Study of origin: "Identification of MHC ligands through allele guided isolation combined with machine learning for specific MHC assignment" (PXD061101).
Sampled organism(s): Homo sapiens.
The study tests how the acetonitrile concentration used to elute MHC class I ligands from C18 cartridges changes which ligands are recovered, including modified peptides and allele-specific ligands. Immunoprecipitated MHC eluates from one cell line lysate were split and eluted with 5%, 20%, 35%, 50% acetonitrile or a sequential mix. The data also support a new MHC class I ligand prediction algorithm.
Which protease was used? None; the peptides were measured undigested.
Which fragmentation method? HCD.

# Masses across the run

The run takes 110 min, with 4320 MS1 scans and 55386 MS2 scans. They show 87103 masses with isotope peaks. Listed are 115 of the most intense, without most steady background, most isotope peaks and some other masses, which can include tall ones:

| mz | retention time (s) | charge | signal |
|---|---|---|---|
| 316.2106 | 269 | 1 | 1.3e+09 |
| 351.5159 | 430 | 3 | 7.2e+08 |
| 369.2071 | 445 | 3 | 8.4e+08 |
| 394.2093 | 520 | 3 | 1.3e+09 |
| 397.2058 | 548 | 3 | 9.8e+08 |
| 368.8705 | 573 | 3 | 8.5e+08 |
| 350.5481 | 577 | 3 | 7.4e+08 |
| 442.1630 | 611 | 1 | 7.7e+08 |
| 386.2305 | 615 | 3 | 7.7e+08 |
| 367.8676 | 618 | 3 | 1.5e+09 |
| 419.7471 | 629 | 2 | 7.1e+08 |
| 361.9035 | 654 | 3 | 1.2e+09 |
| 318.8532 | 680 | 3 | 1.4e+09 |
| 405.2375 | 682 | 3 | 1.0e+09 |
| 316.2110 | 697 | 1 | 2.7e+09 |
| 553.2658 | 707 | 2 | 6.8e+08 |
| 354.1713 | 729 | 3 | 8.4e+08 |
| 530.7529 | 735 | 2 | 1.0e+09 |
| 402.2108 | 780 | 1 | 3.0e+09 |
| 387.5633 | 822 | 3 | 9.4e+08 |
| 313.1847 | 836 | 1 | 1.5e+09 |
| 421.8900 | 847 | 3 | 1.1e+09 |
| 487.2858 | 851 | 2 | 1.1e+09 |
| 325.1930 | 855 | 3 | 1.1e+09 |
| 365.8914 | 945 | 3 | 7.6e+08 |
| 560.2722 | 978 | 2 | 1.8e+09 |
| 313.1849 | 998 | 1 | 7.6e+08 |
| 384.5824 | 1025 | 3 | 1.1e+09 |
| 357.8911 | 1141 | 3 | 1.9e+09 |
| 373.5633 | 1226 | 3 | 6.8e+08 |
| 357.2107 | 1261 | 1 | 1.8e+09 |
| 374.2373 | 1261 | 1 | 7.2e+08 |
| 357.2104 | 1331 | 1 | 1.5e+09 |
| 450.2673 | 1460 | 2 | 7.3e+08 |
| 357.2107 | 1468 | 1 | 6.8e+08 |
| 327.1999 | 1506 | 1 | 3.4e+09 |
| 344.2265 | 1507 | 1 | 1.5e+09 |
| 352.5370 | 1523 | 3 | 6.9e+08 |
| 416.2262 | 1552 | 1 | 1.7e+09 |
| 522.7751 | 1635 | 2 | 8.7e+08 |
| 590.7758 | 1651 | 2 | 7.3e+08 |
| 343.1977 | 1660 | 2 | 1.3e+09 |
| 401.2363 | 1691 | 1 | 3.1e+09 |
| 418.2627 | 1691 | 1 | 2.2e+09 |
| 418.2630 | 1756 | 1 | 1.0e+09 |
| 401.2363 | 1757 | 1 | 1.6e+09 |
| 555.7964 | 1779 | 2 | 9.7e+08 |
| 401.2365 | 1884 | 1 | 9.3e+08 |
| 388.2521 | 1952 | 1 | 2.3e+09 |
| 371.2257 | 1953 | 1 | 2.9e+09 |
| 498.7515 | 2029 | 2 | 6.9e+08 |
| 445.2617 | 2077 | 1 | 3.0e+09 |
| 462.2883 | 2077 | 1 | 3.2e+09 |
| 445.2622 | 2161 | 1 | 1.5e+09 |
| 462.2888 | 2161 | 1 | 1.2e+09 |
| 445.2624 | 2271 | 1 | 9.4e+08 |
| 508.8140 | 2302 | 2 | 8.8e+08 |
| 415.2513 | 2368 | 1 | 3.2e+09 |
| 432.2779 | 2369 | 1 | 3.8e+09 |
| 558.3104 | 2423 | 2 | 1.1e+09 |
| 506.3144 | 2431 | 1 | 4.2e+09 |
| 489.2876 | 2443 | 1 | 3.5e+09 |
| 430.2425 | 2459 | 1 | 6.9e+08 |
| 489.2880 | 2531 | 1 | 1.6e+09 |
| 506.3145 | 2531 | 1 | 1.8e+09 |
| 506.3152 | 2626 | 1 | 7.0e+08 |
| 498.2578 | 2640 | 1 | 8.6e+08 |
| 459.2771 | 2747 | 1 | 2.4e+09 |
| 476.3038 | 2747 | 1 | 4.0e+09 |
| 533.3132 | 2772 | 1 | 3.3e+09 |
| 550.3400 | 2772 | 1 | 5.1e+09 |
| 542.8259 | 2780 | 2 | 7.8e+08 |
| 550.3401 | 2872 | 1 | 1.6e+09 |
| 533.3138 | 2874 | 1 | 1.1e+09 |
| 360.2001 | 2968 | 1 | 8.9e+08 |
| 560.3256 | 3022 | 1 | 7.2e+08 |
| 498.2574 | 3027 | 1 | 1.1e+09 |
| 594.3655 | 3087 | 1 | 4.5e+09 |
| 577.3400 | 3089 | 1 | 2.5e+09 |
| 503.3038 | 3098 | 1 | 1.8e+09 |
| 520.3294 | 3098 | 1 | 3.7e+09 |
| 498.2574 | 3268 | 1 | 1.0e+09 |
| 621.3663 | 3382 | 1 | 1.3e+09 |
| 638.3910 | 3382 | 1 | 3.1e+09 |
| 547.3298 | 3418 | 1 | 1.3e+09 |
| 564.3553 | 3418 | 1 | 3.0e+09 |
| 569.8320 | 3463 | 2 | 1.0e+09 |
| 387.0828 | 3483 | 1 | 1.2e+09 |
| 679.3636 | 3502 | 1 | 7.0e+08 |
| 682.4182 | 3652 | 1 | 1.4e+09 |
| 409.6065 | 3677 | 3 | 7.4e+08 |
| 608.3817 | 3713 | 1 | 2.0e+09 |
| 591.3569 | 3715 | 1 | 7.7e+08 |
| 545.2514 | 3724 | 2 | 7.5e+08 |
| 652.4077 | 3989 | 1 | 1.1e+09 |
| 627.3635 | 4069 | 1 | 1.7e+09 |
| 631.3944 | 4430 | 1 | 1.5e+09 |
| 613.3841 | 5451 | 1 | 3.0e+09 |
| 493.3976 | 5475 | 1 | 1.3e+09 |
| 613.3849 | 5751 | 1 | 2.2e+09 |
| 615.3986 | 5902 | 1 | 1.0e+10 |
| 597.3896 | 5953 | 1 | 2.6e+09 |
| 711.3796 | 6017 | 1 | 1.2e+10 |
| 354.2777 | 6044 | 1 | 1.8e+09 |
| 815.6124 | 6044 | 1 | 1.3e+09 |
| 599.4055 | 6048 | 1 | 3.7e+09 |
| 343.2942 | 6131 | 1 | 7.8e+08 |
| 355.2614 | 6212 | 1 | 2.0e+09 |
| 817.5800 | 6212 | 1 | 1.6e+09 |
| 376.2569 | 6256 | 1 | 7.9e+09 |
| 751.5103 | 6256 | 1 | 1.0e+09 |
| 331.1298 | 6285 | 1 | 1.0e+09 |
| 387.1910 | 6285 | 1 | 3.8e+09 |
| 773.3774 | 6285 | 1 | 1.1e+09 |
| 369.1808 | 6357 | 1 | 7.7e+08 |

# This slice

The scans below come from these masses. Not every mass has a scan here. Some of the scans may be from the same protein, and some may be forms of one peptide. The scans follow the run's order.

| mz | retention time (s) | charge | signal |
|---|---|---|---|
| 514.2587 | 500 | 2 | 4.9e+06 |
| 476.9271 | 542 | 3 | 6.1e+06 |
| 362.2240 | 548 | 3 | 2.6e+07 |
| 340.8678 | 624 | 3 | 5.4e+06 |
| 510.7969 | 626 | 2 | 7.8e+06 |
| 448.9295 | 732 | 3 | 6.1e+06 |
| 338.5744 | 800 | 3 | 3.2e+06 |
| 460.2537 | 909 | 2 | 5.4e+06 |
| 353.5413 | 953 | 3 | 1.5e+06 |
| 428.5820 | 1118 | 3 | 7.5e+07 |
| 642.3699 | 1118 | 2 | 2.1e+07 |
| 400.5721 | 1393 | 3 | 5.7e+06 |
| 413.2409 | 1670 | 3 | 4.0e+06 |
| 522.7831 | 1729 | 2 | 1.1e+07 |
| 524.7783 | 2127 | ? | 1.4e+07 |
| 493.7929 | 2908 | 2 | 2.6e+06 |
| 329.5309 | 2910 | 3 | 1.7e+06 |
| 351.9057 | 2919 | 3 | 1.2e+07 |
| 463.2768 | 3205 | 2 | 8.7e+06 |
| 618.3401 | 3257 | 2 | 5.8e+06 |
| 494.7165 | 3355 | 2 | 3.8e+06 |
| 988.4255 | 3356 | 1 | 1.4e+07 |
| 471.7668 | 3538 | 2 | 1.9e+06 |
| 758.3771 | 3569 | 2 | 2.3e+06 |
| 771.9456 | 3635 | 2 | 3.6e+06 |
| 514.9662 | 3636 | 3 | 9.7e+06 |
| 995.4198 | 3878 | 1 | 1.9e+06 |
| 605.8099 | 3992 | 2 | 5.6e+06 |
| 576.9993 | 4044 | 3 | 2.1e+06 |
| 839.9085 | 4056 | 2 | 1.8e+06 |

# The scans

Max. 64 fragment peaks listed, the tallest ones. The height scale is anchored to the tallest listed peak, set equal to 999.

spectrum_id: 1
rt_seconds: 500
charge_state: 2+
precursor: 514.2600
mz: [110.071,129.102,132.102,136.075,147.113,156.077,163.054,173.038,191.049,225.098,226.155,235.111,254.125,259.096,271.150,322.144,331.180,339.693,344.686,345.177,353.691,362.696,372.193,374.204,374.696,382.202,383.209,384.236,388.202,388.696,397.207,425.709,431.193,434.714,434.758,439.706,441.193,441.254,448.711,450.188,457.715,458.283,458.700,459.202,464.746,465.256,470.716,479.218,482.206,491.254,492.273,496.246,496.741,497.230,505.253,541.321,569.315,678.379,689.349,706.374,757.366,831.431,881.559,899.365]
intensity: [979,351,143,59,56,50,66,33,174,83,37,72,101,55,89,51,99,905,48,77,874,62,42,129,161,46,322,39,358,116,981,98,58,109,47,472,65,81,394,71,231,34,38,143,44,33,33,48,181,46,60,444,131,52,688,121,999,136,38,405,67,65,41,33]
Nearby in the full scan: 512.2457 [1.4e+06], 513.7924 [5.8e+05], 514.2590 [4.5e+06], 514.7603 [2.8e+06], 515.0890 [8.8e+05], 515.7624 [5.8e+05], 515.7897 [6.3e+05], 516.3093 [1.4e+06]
Rank 1: NRLGQHSCL
Confidence: secure, 99%
Marked peaks: {"569.315": "b5", "397.207": "b7^2", "110.071": "immonium H", "353.691": "b6^2", "505.253": "prec-18^2", "439.706": "b8-18^2", "706.374": "b6", "448.711": "b8^2", "388.202": "b7-18^2", "191.049": "int SC", "459.202": "y4", "132.102": "y1", "678.379": "a6", "541.321": "a5", "388.696": "b7-17^2", "254.125": "b2-17", "271.150": "b2", "225.098": "int HS", "441.254": "b4", "345.177": "b6-17^2", "235.111": "y2", "757.366": "y7", "163.054": "int SC-28", "441.193": "y4-18", "322.144": "y3", "344.686": "b6-18^2", "384.236": "b3", "689.349": "b6-17", "173.038": "int SC-18"}

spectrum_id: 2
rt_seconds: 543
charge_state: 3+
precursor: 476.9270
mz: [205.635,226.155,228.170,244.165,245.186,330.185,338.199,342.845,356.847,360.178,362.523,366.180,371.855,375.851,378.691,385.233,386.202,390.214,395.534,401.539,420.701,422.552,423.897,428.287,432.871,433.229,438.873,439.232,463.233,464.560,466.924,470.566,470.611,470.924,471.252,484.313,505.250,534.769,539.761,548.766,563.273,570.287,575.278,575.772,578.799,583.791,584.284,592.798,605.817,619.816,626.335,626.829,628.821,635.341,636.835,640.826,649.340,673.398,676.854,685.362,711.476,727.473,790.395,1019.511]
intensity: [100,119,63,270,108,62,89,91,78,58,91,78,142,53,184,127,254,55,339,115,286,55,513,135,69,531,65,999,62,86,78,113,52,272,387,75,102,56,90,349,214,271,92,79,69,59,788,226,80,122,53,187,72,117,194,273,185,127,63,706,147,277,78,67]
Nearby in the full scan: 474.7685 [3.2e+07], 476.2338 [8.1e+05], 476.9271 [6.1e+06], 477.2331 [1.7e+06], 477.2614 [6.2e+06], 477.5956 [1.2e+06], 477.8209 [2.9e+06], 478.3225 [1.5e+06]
Rank 1: RPRSGSDRNSAIL
Confidence: probable, 90%
Marked peaks: {"584.284": "b11-17^2", "471.252": "prec-17^3", "548.766": "b10-17^2", "640.826": "b12-17^2", "470.924": "prec-18^3", "386.202": "y7-17^2", "592.798": "b11^2", "636.835": "y12^2", "649.340": "b12^2", "378.691": "b7^2", "673.398": "y6", "245.186": "y2", "505.250": "b9-17^2", "205.635": "b3^2", "1019.511": "y10", "583.791": "b11-18^2"}

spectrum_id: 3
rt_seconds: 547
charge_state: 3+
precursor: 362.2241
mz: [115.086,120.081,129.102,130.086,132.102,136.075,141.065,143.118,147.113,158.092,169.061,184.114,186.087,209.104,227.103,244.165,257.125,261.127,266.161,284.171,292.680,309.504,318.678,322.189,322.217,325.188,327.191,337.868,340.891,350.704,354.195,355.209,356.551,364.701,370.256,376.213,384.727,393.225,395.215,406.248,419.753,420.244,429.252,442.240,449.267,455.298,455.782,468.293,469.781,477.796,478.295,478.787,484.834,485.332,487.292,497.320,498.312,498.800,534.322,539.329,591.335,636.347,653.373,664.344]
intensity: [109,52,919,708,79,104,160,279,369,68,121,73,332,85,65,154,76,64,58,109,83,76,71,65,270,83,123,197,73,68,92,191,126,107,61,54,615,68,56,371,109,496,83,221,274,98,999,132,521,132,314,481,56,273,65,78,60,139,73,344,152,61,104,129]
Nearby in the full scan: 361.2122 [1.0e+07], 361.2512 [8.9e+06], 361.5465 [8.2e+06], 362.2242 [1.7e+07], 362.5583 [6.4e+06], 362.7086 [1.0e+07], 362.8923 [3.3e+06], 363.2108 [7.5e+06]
Rank 1: AVRDGLRAVK
Confidence: probable, 90%
Marked peaks: {"129.102": "y1-18", "130.086": "y1-17", "384.727": "b7^2", "469.781": "b9^2", "420.244": "b8^2", "147.113": "y1", "143.118": "a2", "449.267": "y8-17^2", "322.217": "y6^2", "442.240": "b4", "498.800": "y9-17^2", "356.551": "prec-17^3", "498.312": "y9-18^2", "376.213": "b7-17^2"}

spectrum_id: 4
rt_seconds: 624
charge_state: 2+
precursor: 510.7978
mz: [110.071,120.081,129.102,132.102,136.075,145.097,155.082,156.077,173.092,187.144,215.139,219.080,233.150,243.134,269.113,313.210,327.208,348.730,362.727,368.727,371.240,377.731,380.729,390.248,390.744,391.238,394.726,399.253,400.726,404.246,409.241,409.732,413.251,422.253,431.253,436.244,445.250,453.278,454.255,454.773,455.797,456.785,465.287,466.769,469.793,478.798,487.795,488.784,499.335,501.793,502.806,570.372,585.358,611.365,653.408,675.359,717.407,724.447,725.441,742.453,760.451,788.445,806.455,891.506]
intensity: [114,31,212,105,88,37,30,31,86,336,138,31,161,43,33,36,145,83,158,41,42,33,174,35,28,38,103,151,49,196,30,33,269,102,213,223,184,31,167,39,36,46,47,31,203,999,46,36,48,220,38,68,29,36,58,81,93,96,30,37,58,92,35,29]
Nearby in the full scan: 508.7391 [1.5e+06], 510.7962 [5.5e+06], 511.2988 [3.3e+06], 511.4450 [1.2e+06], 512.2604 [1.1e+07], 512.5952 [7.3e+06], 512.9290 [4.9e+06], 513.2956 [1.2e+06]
Rank 1: TIRKAM[+15.9949]ATL
Confidence: secure, 99%
Marked peaks: {"478.798": "prec-64^2", "187.144": "a2", "436.244": "b8-18^2", "501.793": "prec-18^2", "445.250": "b8^2", "233.150": "y2", "215.139": "b2", "132.102": "y1", "394.726": "b7^2", "724.447": "b7-64", "717.407": "b6", "788.445": "b7", "570.372": "b5", "760.451": "a7", "653.408": "b6-64", "499.335": "b4", "371.240": "b3", "742.453": "y7-64", "806.455": "y7"}

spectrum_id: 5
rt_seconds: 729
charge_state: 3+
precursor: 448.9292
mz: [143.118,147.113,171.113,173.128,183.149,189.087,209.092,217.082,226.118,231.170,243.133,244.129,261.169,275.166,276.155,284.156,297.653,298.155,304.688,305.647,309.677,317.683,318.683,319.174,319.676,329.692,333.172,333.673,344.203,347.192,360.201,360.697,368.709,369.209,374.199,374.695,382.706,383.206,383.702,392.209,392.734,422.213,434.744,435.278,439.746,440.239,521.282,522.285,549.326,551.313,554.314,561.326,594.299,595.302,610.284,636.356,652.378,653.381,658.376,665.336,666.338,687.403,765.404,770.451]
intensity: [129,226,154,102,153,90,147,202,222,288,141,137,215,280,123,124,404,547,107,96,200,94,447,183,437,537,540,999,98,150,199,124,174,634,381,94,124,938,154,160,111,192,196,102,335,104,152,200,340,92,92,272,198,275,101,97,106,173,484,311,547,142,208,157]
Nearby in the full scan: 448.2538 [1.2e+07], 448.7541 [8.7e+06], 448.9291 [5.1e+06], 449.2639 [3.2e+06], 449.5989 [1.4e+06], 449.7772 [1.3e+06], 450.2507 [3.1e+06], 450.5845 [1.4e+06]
Rank 1: KLKETSPLTAEK
Confidence: probable, 90%
Marked peaks: {"329.692": "y6^2", "658.376": "y6", "561.326": "y5", "147.113": "y1", "347.192": "y3", "687.403": "b6", "276.155": "y2", "392.734": "b7^2", "344.203": "b6^2"}

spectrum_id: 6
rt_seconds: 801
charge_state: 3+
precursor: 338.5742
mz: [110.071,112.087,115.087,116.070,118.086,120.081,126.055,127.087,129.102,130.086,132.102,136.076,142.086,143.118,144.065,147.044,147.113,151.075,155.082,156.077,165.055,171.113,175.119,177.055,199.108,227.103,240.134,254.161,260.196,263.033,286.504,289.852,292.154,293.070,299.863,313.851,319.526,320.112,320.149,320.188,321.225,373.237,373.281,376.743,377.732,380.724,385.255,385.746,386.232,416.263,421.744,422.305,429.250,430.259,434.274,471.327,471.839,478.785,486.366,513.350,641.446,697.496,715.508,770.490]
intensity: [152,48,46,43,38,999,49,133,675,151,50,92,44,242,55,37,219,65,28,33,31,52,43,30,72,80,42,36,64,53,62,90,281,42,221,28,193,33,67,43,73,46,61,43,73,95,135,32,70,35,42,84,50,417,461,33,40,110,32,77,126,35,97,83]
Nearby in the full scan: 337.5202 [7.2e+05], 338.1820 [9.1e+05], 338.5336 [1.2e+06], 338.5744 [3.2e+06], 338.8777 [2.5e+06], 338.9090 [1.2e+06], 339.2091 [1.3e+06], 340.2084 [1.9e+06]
Rank 1: AVKTKILIK
Confidence: secure, 99%
Marked peaks: {"129.102": "y1-18", "143.118": "a2", "147.113": "y1", "130.086": "y1-17", "715.508": "y6", "422.305": "y7^2", "260.196": "y2", "373.281": "y3", "171.113": "b2", "471.839": "y8^2", "697.496": "y6-18", "486.366": "y4"}

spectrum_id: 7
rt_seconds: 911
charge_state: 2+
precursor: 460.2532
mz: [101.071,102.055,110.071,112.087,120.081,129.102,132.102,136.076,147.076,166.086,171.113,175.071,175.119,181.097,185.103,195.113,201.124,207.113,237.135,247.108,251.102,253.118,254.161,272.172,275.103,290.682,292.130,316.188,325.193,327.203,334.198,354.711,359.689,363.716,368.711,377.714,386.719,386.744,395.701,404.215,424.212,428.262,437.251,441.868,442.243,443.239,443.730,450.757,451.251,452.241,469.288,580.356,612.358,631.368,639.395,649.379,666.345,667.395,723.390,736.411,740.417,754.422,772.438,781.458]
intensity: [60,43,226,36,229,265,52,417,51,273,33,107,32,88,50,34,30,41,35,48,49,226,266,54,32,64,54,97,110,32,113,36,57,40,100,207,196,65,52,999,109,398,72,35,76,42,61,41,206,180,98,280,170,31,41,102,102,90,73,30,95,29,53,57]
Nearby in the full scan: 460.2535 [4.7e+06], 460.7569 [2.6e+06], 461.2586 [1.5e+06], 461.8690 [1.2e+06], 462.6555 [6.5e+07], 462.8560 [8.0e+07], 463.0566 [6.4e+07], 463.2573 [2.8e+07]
Rank 1: PRPTKSSF
Confidence: secure, 98%
Marked peaks: {"404.215": "int TKSS", "580.356": "b5", "166.086": "y1", "254.161": "b2", "120.081": "immonium F", "253.118": "y2", "377.714": "b7^2", "451.251": "prec-18^2", "334.198": "b6^2", "325.193": "b6-18^2", "649.379": "b6-18", "666.345": "y6", "368.711": "b7-18^2", "667.395": "b6", "290.682": "b5^2", "639.395": "a6", "112.087": "immonium R-17", "237.135": "b2-17", "327.203": "int PTK", "736.411": "b7-18", "754.422": "b7"}

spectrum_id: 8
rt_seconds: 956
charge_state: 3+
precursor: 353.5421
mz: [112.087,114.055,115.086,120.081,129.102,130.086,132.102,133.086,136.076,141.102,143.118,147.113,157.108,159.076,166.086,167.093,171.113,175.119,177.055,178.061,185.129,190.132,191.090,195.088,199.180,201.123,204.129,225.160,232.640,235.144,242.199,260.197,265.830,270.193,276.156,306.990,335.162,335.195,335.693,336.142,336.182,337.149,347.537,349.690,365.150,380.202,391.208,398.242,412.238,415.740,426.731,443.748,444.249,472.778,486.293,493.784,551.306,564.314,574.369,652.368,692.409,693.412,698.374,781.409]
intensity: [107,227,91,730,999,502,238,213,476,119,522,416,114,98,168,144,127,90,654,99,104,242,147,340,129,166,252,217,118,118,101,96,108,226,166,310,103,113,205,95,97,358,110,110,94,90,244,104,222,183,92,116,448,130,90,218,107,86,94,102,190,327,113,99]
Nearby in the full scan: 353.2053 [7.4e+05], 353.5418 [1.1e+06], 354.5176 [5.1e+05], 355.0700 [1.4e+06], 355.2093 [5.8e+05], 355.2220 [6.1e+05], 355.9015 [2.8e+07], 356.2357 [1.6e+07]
Rank 1: RIHGSFTLK
Confidence: secure, 99%
Marked peaks: {"129.102": "y1-18", "120.081": "immonium F", "130.086": "y1-17", "147.113": "y1", "204.129": "b3^2", "391.208": "b7-18^2", "270.193": "b2", "276.156": "b5^2", "232.640": "b4^2", "698.374": "b6", "349.690": "b6^2", "347.537": "prec-18^3", "112.087": "immonium R-17", "551.306": "b5", "652.368": "y6", "242.199": "a2", "781.409": "b7-18", "260.197": "y2"}

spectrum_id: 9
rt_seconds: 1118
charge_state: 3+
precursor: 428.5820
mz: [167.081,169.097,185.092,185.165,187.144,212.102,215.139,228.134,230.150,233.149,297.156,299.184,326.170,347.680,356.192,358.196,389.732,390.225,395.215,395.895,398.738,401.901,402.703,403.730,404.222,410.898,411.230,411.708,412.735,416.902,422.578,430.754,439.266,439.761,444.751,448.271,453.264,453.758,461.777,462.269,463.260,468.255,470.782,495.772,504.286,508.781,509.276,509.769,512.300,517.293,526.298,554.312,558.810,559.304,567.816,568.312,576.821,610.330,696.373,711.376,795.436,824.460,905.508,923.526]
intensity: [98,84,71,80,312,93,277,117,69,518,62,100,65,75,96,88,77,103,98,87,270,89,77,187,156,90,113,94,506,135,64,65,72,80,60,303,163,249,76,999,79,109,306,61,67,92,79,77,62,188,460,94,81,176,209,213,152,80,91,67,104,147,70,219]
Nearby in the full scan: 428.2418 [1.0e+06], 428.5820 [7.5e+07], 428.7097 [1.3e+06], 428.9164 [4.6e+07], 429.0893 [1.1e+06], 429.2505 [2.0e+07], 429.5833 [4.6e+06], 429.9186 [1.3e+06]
Rank 1: KTKDHTLVQTI
Confidence: secure, 99%
Marked peaks: {"462.269": "b8^2", "233.149": "y2", "412.735": "b7^2", "526.298": "b9^2", "215.139": "y2-18", "453.758": "b8-17^2", "923.526": "b8", "568.312": "b10-17^2", "567.816": "b10-18^2", "517.293": "b9-18^2", "403.730": "b7-18^2", "453.264": "b8-18^2", "404.222": "b7-17^2", "576.821": "b10^2", "824.460": "b7", "228.134": "b4-18^2", "356.192": "b6^2", "610.330": "b5", "347.680": "b6-17^2", "230.150": "b2", "711.376": "b6", "422.578": "prec-18^3", "297.156": "b5-17^2"}

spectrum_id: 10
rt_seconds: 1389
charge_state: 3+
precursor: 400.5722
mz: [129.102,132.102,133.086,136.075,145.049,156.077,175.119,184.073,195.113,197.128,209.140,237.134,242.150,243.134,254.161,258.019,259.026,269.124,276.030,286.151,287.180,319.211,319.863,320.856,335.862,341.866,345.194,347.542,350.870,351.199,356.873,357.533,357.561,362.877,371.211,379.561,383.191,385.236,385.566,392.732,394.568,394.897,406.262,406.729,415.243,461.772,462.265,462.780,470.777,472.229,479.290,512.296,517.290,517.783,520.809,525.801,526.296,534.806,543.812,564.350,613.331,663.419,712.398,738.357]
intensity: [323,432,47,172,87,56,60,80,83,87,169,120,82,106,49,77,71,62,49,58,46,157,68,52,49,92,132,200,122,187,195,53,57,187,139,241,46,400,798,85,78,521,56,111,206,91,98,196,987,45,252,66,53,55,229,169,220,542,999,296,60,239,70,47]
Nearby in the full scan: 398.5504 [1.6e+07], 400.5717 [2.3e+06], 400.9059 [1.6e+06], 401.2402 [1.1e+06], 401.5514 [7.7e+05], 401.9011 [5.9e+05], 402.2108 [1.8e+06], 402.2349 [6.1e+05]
Rank 1: ERWLRAKQL
Confidence: secure, 99%
Marked peaks: {"470.777": "b7^2", "534.806": "b8^2", "394.897": "prec-17^3", "132.102": "y1", "526.296": "b8-17^2", "525.801": "b8-18^2", "371.211": "b5^2", "406.729": "b6^2", "243.134": "y2-17", "462.265": "b7-17^2", "461.772": "b7-18^2", "242.150": "y2-18", "394.568": "prec-18^3", "269.124": "b2-17", "286.151": "b2", "472.229": "b3"}

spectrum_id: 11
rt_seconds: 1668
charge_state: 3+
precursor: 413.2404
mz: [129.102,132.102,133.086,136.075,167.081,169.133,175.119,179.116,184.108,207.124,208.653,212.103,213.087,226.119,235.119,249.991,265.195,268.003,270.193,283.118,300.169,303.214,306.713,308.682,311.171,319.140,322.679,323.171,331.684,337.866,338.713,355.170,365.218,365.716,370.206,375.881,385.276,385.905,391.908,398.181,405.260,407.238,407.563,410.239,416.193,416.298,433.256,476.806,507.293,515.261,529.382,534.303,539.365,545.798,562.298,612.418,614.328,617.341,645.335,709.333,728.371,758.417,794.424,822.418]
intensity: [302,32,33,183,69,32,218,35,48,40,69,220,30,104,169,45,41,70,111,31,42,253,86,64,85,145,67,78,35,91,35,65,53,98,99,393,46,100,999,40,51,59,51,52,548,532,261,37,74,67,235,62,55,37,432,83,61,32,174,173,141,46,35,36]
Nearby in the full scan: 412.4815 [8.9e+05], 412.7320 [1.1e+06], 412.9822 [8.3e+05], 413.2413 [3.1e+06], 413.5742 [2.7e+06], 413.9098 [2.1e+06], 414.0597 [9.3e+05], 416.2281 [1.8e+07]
Rank 1: RLYEM[+15.9949]ILKR
Confidence: secure, 99%
Marked peaks: {"391.908": "prec-64^3", "416.298": "y3", "562.298": "b4", "433.256": "b3", "303.214": "y2", "529.382": "y4", "175.119": "y1", "136.075": "immonium Y", "645.335": "b5-64", "709.333": "b5", "270.193": "b2", "306.713": "y5-64^2", "612.418": "y5-64", "208.653": "y3^2", "355.170": "b5^2", "534.303": "a4", "407.238": "prec-18^3", "405.260": "a3", "407.563": "prec-17^3", "758.417": "b6-64", "265.195": "y4^2", "822.418": "b6", "794.424": "a6", "338.713": "y5^2"}

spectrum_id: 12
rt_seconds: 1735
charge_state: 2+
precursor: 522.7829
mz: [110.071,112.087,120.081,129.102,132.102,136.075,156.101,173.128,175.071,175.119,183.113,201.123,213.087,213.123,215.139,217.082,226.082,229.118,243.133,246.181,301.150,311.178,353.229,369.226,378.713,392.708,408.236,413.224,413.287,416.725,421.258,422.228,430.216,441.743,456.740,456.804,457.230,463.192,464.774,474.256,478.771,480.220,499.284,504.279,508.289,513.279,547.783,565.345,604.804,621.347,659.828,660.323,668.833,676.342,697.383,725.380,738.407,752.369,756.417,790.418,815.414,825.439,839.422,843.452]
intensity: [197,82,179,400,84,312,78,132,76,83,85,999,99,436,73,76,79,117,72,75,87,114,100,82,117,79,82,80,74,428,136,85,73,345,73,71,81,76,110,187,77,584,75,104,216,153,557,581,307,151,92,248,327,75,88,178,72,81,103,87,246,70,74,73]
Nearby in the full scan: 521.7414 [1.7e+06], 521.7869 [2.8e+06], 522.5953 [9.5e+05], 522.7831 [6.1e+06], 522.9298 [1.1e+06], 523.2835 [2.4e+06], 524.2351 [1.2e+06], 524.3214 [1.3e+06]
Rank 1: [-17.0265]-QPRDPVRPP
Confidence: probable, 90%
Marked peaks: {"480.220": "b4", "565.345": "y5", "213.123": "y2", "416.725": "b7^2", "815.414": "b7-17", "353.229": "int PVR", "112.087": "immonium R-17", "369.226": "y3", "463.192": "b4-17", "676.342": "b6", "456.740": "b8-17^2"}

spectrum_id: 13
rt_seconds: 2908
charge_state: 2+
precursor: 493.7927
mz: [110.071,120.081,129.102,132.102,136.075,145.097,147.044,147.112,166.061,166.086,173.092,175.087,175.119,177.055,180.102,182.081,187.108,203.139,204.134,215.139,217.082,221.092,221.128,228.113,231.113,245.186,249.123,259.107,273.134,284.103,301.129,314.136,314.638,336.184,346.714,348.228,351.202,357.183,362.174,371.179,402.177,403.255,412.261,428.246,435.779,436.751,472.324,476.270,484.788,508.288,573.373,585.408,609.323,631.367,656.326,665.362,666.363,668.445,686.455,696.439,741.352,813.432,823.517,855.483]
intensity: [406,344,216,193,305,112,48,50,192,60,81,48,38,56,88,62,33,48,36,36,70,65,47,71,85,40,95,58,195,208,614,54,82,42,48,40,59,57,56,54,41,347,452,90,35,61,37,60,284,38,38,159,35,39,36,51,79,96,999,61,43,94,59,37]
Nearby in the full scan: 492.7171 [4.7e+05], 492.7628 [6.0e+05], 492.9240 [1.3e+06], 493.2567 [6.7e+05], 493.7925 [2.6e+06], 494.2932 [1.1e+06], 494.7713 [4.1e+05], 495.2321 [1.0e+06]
Rank 1: YHTLRLAL
Confidence: probable, 95%
Marked peaks: {"686.455": "y6", "301.129": "b2", "412.261": "y7^2", "110.071": "immonium H", "403.255": "y7-18^2", "136.075": "immonium Y", "484.788": "prec-18^2", "273.134": "a2", "132.102": "y1", "585.408": "y5", "668.445": "y6-18", "428.246": "b7^2", "823.517": "y7", "203.139": "y2", "336.184": "b5^2", "402.177": "b3", "472.324": "y4", "855.483": "b7", "215.139": "int TL"}

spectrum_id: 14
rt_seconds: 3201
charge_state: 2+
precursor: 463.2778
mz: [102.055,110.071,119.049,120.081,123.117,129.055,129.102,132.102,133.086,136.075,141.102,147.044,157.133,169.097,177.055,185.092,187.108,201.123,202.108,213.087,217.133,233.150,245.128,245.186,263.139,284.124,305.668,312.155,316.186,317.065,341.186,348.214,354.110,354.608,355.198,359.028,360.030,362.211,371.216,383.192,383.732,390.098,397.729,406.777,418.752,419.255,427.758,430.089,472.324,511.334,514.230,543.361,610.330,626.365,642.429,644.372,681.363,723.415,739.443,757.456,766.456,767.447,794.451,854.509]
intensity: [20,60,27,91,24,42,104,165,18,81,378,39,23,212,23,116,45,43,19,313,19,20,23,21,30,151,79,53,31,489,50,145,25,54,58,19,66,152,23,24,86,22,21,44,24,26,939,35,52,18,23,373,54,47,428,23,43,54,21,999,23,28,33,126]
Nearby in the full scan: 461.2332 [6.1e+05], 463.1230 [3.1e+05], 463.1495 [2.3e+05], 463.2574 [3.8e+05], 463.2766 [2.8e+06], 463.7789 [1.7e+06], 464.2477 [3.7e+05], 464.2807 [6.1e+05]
Rank 1: APDVARALL
Confidence: secure, 99%
Marked peaks: {"757.456": "y7", "427.758": "y8^2", "642.429": "y6", "141.102": "a2", "543.361": "y5", "213.087": "int PD", "169.097": "b2", "132.102": "y1", "284.124": "b3", "854.509": "y8", "185.092": "int PD-28", "305.668": "b6^2", "355.198": "a4", "610.330": "b6", "312.155": "int PDV", "472.324": "y4", "341.186": "b7^2", "681.363": "b7", "794.451": "b8", "383.192": "b4", "418.752": "y8-18^2", "766.456": "a8", "397.729": "b8^2", "739.443": "y7-18", "245.186": "y2"}

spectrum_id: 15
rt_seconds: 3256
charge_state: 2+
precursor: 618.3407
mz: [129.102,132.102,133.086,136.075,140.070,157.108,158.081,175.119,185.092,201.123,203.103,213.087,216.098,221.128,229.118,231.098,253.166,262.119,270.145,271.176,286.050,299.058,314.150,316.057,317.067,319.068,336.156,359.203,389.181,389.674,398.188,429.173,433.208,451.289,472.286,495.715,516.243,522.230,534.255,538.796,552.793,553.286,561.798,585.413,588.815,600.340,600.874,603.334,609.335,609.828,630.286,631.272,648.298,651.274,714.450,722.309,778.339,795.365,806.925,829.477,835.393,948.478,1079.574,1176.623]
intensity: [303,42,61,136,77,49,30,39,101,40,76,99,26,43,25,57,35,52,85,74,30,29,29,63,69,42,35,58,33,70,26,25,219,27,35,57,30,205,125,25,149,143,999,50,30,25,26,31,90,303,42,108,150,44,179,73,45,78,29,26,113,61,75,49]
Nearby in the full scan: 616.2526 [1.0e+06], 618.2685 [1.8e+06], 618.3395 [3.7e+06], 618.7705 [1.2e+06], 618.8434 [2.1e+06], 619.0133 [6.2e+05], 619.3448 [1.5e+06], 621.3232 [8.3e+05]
Rank 1: RSYDEAILRL
Confidence: secure, 99%
Marked peaks: {"609.828": "prec-17^2", "522.230": "b4", "714.450": "y6", "552.793": "b9^2", "136.075": "immonium Y", "835.393": "b7", "609.335": "prec-18^2", "1079.574": "y9", "271.176": "y2-17", "722.309": "b6", "948.478": "b8", "585.413": "y5", "651.274": "b5", "132.102": "y1", "829.477": "y7"}

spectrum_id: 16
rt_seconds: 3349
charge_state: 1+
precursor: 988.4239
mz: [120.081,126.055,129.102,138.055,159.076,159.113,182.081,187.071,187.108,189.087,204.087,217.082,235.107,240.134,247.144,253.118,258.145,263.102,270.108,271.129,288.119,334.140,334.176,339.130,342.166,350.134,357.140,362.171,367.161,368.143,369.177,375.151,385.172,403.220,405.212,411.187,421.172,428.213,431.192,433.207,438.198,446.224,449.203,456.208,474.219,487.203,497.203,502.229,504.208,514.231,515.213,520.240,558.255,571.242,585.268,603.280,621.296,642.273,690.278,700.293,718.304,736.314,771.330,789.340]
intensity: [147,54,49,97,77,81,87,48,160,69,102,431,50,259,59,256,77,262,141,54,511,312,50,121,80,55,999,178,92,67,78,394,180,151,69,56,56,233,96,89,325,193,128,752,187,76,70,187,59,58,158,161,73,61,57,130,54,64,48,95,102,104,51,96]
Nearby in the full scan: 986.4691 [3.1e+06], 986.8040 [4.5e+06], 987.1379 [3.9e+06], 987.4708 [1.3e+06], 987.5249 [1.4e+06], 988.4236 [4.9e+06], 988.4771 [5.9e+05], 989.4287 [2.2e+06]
Rank 1: SEASVFDAY
Confidence: secure, 99%
Marked peaks: {"357.140": "b4-18", "456.208": "b5-18", "288.119": "b3", "217.082": "b2", "375.151": "b4", "334.140": "int FDA", "263.102": "int FD", "240.134": "int ASV-18", "253.118": "y2", "446.224": "a5", "474.219": "b5", "362.171": "int VFD", "187.108": "int SV", "515.213": "y4", "120.081": "immonium F", "603.280": "b6-18", "449.203": "int SVFD", "736.314": "b7", "718.304": "b7-18", "789.340": "b8-18", "433.207": "int VFDA", "182.081": "y1", "159.113": "int SV-28", "258.145": "int ASV", "159.076": "int AS", "497.203": "y4-18", "405.212": "int ASVF", "189.087": "a2", "368.143": "y3", "247.144": "int VF", "350.134": "y3-18", "334.176": "int SVF", "235.107": "y2-18", "187.071": "int DA"}

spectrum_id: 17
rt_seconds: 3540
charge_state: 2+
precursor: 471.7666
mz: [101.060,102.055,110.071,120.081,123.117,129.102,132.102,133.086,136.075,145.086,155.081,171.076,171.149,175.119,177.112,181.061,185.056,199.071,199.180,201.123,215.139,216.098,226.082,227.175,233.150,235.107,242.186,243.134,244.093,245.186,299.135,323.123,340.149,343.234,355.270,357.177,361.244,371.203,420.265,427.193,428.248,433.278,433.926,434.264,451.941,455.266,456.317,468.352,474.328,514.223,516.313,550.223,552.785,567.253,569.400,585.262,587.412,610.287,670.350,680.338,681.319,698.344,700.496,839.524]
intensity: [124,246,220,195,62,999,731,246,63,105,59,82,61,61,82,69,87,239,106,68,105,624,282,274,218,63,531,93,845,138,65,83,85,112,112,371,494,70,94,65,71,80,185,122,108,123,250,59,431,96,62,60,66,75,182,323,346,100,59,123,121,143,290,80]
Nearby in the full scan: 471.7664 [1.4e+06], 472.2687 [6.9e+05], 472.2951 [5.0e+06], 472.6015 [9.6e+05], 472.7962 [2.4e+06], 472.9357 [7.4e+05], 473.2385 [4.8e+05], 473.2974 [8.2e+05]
Rank 1: SPNSQALIL
Confidence: probable, 90%
Marked peaks: {"132.102": "y1", "585.262": "b6", "227.175": "y2-18", "698.344": "b7", "245.186": "y2", "680.338": "b7-18", "681.319": "b7-17", "514.223": "b5", "567.253": "b6-18", "299.135": "b3", "670.350": "a7"}

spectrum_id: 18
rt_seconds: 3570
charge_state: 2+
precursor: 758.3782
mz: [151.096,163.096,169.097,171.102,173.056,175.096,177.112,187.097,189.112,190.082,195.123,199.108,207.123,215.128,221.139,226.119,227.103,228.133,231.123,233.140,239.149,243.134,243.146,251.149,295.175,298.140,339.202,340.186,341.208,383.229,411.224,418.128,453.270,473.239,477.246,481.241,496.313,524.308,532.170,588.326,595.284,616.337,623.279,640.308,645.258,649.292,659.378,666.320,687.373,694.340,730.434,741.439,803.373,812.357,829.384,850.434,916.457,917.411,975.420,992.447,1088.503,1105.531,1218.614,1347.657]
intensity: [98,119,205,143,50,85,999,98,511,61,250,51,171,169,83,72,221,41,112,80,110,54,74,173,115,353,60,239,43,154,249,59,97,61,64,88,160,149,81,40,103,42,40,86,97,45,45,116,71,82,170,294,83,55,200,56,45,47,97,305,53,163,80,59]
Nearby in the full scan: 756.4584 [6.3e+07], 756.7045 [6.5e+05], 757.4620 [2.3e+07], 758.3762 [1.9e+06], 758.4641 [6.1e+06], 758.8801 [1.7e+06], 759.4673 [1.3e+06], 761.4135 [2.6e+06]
Rank 1: APELLYYANKYNG
Confidence: secure, 99%
Marked peaks: {"298.140": "b3", "992.447": "y8", "411.224": "b4", "340.186": "int PEL", "169.097": "b2", "829.384": "y7", "1105.531": "y9", "496.313": "a5", "383.229": "a4", "524.308": "b5", "666.320": "y6", "595.284": "y5", "453.270": "int PELL", "975.420": "y8-17", "481.241": "y4", "1218.614": "y10", "687.373": "b6", "477.246": "int YANK", "190.082": "y2", "1347.657": "y11", "850.434": "b7", "812.357": "y7-17", "1088.503": "y9-17", "173.056": "y2-17", "659.378": "a6", "649.292": "y6-17", "616.337": "int PELLY"}

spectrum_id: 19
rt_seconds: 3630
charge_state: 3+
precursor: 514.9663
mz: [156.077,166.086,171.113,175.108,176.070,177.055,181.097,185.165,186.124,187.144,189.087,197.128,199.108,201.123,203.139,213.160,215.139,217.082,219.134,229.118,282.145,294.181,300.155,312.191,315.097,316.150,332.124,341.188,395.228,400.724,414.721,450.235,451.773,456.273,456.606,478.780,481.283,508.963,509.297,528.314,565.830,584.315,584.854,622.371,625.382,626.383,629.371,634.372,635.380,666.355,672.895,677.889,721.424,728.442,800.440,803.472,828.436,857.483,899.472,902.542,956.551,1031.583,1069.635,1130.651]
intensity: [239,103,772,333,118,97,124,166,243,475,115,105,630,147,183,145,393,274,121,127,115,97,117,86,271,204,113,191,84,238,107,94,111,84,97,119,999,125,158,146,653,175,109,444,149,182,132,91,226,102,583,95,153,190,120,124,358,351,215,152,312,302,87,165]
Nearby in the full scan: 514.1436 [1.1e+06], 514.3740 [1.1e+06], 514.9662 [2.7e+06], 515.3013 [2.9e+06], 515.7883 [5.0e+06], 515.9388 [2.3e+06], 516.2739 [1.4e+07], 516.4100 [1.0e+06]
Rank 1: TPTLVEVSRSLGKVG
Confidence: secure, 99%
Marked peaks: {"481.283": "y14^3", "171.113": "a2", "565.830": "y11^2", "199.108": "b2", "672.895": "y13^2", "622.371": "y12^2", "175.108": "y2", "1031.583": "y10", "316.150": "int EVS", "1130.651": "y11", "509.297": "prec-18^3 isotope", "721.424": "y14^2", "902.542": "y9", "508.963": "prec-18^3", "181.097": "b2-18", "803.472": "y8", "300.155": "b3", "282.145": "b3-18", "451.773": "y9^2", "294.181": "int PTL-18", "312.191": "int PTL", "395.228": "b4-18"}

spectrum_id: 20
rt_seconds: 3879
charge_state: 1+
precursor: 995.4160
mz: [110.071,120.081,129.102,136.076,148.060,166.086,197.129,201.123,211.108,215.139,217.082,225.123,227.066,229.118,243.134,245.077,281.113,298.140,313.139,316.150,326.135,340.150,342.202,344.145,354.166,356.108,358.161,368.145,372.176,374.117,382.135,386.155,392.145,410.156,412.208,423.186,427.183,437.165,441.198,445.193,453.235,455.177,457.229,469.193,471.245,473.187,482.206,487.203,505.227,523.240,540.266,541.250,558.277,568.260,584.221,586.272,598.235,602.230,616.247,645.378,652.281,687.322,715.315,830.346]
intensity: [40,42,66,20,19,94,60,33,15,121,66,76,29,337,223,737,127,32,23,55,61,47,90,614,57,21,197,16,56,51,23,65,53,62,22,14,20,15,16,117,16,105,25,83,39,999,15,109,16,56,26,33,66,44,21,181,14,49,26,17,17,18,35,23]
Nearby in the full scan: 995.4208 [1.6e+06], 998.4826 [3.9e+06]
Rank 1: DEVEIEDF
Confidence: secure, 99%
Marked peaks: {"473.187": "b4", "245.077": "b2", "344.145": "b3", "229.118": "int EV", "243.134": "int EI", "358.161": "int EVE", "586.272": "b5", "281.113": "y2", "215.139": "int EI-28", "445.193": "a4", "487.203": "int EIED", "455.177": "b4-18", "166.086": "y1", "342.202": "int VEI", "225.123": "int EI-18", "558.277": "a5", "217.082": "a2", "410.156": "y3", "354.166": "int EIE-18", "523.240": "y4", "372.176": "int EIE", "316.150": "a3", "392.145": "y3-18", "340.150": "int EVE-18", "568.260": "b5-18", "120.081": "immonium F", "471.245": "int EVEI", "715.315": "b6", "201.123": "int EV-28", "830.346": "b7", "687.322": "a6", "652.281": "y5", "505.227": "y4-18", "211.108": "int EV-18"}

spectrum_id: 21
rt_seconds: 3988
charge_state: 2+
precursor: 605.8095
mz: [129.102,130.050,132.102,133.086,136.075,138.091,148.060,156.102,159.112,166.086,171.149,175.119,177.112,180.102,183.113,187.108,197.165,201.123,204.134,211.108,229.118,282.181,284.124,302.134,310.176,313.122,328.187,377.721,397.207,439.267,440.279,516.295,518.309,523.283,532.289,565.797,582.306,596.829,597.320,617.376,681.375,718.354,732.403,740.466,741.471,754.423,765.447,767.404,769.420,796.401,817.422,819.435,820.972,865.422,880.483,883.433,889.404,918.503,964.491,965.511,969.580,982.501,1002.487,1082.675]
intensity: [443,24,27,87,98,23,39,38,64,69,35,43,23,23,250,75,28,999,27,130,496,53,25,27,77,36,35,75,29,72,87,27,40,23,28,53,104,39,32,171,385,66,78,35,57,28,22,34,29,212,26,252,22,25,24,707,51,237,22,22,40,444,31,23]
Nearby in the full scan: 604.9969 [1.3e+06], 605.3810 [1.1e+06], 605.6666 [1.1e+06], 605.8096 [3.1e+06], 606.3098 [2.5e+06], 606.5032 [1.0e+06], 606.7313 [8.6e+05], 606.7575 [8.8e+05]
Rank 1: EVVSDVRLM[+15.9949]F
Confidence: secure, 99%
Marked peaks: {"201.123": "a2", "883.433": "y7", "229.118": "b2", "982.501": "y8", "681.375": "y5", "819.435": "y7-64", "918.503": "y8-64", "796.401": "y6", "617.376": "y5-64", "211.108": "b2-18", "582.306": "y4", "732.403": "y6-64", "310.176": "b3-18", "187.108": "int VS", "166.086": "y1", "159.112": "int VS-28", "518.309": "y4-64", "313.122": "y2", "328.187": "b3", "767.404": "b7-18", "397.207": "b4-18", "532.289": "y9-18^2", "516.295": "int VRLM[+15.9949]", "302.134": "int VSD", "284.124": "int VSD-18", "865.422": "y7-18", "880.483": "b8-18", "964.491": "y8-18"}

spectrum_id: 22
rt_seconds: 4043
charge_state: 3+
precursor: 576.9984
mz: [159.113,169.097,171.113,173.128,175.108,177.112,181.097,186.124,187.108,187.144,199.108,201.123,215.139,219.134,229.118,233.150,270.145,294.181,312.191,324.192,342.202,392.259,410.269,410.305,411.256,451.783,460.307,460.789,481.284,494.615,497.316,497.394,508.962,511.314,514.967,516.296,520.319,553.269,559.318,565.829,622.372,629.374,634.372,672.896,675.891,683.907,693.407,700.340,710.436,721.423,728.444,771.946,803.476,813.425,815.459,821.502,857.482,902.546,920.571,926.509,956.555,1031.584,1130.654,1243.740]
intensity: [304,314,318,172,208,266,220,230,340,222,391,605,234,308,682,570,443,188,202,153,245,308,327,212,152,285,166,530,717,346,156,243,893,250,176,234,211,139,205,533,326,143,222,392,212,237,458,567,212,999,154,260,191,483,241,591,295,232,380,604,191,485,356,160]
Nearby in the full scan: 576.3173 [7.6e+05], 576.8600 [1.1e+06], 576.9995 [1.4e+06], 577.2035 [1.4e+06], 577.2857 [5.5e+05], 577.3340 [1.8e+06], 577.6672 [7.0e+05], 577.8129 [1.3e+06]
Compared with scan 19, the neutral mass is about 186.10 Da heavier. The peaks in common include scan 19's y9, y10, y11, y11^2, y12^2, y13^2, y14^2 and y14^3.
Rank 1: VSTPTLVEVSRSLGKVG
Confidence: secure, 99%
Marked peaks: {"721.423": "y14^2", "481.284": "y14^3", "565.829": "y11^2", "1031.584": "y10", "270.145": "b3-18", "672.896": "y13^2", "1130.654": "y11", "187.108": "b2", "622.372": "y12^2", "169.097": "b2-18", "159.113": "a2", "771.946": "y15^2", "342.202": "int LVE", "815.459": "y16^2", "516.296": "y10^2", "902.546": "y9", "175.108": "y2", "312.191": "int PTL", "803.476": "y8", "294.181": "int PTL-18", "514.967": "y15^3", "1243.740": "y12", "324.192": "int LVE-18"}

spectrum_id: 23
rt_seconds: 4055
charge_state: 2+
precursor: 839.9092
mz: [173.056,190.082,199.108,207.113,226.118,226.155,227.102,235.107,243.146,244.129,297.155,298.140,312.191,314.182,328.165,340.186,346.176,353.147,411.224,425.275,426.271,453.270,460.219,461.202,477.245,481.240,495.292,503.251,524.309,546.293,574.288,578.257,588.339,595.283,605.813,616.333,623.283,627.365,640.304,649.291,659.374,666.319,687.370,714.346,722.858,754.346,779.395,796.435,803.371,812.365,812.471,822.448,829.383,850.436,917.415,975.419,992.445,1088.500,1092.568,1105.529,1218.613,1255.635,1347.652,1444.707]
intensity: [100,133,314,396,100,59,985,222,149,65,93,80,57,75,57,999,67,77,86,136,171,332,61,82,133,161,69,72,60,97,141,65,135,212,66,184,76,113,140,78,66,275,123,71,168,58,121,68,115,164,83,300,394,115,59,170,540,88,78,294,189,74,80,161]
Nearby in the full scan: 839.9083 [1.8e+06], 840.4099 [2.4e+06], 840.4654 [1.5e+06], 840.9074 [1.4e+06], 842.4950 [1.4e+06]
Relative to scan 18, this peptide measures about 163.06 Da heavier. Recurring here: scan 18's y4, y5, y6, y7, y8, y9, y10 and y11. Shifted by that mass: that scan's b3 to 461.202 (b4 here), b4 to 574.288 (b5 here), b5 to 687.370 (b6 here), b6 to 850.436 (b7 here).
Rank 1: YAPELLYYANKYNG
Confidence: secure, 99%
Marked peaks: {"340.186": "int PEL", "227.102": "int PE", "992.445": "y8", "207.113": "a2", "829.383": "y7", "453.270": "int PELL", "199.108": "int PE-28", "1105.529": "y9", "666.319": "y6", "235.107": "b2", "595.283": "y5", "1218.613": "y10", "616.333": "int PELLY", "975.419": "y8-17", "722.858": "y12^2", "1444.707": "y12", "481.240": "y4", "243.146": "int NK", "574.288": "b5", "190.082": "y2", "477.245": "int YANK", "687.370": "b6", "779.395": "int PELLYY", "850.436": "b7", "173.056": "y2-17", "546.293": "a5", "1088.500": "y9-17", "411.224": "int APEL", "461.202": "b4", "298.140": "int APE", "1347.652": "y11", "649.291": "y6-17", "353.147": "y3", "314.182": "int ANK", "714.346": "y12-17^2", "659.374": "a6", "578.257": "y5-17"}

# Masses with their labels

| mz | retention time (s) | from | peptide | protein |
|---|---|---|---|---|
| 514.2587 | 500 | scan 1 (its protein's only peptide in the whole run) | NRLGQHSCL | ZNF330 (rests on one peptide) |
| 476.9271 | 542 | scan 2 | RPRSGSDRNSAIL | KMT2A |
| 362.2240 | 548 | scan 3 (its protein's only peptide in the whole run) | AVRDGLRAVK | CCT6A (rests on one peptide) |
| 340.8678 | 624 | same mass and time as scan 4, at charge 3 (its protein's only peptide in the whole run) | TIRKAM[+15.9949]ATL | BRMS1L (rests on one peptide) |
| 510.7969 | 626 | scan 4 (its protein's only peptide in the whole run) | TIRKAM[+15.9949]ATL | BRMS1L (rests on one peptide) |
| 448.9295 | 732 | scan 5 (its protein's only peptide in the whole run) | KLKETSPLTAEK | CCND2 (rests on one peptide) |
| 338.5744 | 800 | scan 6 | AVKTKILIK | KMT2A |
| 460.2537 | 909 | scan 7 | PRPTKSSF | MYSM1 |
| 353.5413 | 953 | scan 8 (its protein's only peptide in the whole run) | RIHGSFTLK | BLTP1 (rests on one peptide) |
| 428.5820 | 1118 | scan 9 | KTKDHTLVQTI | RRP1B |
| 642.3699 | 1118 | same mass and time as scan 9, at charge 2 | KTKDHTLVQTI | RRP1B |
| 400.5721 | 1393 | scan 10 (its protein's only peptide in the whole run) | ERWLRAKQL | MCMBP (rests on one peptide) |
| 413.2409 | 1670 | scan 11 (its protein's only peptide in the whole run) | RLYEM[+15.9949]ILKR | ARL4D (rests on one peptide) |
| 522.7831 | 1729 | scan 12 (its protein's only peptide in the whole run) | [-17.0265]-QPRDPVRPP | RSPRY1 (rests on one peptide) |
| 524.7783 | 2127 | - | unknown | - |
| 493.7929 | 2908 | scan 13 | YHTLRLAL | AGRN |
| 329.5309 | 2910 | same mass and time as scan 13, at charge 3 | YHTLRLAL | AGRN |
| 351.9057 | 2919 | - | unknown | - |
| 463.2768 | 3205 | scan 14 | APDVARALL | AGRN |
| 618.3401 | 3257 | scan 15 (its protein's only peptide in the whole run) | RSYDEAILRL | BTN2A2 (rests on one peptide) |
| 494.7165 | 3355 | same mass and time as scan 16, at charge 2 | SEASVFDAY | RPS26 |
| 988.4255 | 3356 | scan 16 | SEASVFDAY | RPS26 |
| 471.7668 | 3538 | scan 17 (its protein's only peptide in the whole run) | SPNSQALIL | CEP57L1 (rests on one peptide) |
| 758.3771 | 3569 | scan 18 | APELLYYANKYNG | ALB of Bos taurus, a contaminant |
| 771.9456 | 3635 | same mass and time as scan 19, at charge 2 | TPTLVEVSRSLGKVG | ALB of Bos taurus, a contaminant |
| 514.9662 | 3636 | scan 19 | TPTLVEVSRSLGKVG | ALB of Bos taurus, a contaminant |
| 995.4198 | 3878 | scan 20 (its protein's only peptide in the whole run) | DEVEIEDF | DPH3P1 (or a close relative) (rests on one peptide) |
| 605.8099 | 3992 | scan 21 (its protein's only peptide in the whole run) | EVVSDVRLM[+15.9949]F | TRIM66 (rests on one peptide) |
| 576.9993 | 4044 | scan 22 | VSTPTLVEVSRSLGKVG | ALB of Bos taurus, a contaminant |
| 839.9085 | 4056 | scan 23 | YAPELLYYANKYNG | ALB of Bos taurus, a contaminant |

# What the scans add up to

- Scans 2 and 6: 2 peptides of Histone-lysine N-methyltransferase 2A (KMT2A, Q03164). These scans cover residues 178-190 and 955-963 of its 3969 residues.
- Scans 13 and 14: 2 peptides of Agrin (AGRN, O00468). These scans cover residues 1216-1224 and 1391-1398 of its 2068 residues.
- Scans 18, 19, 22 and 23: 4 peptides of Albumin (ALB, P02769, Bos taurus), a common contaminant. These scans cover residues 173-186 and 441-457 of its 607 residues.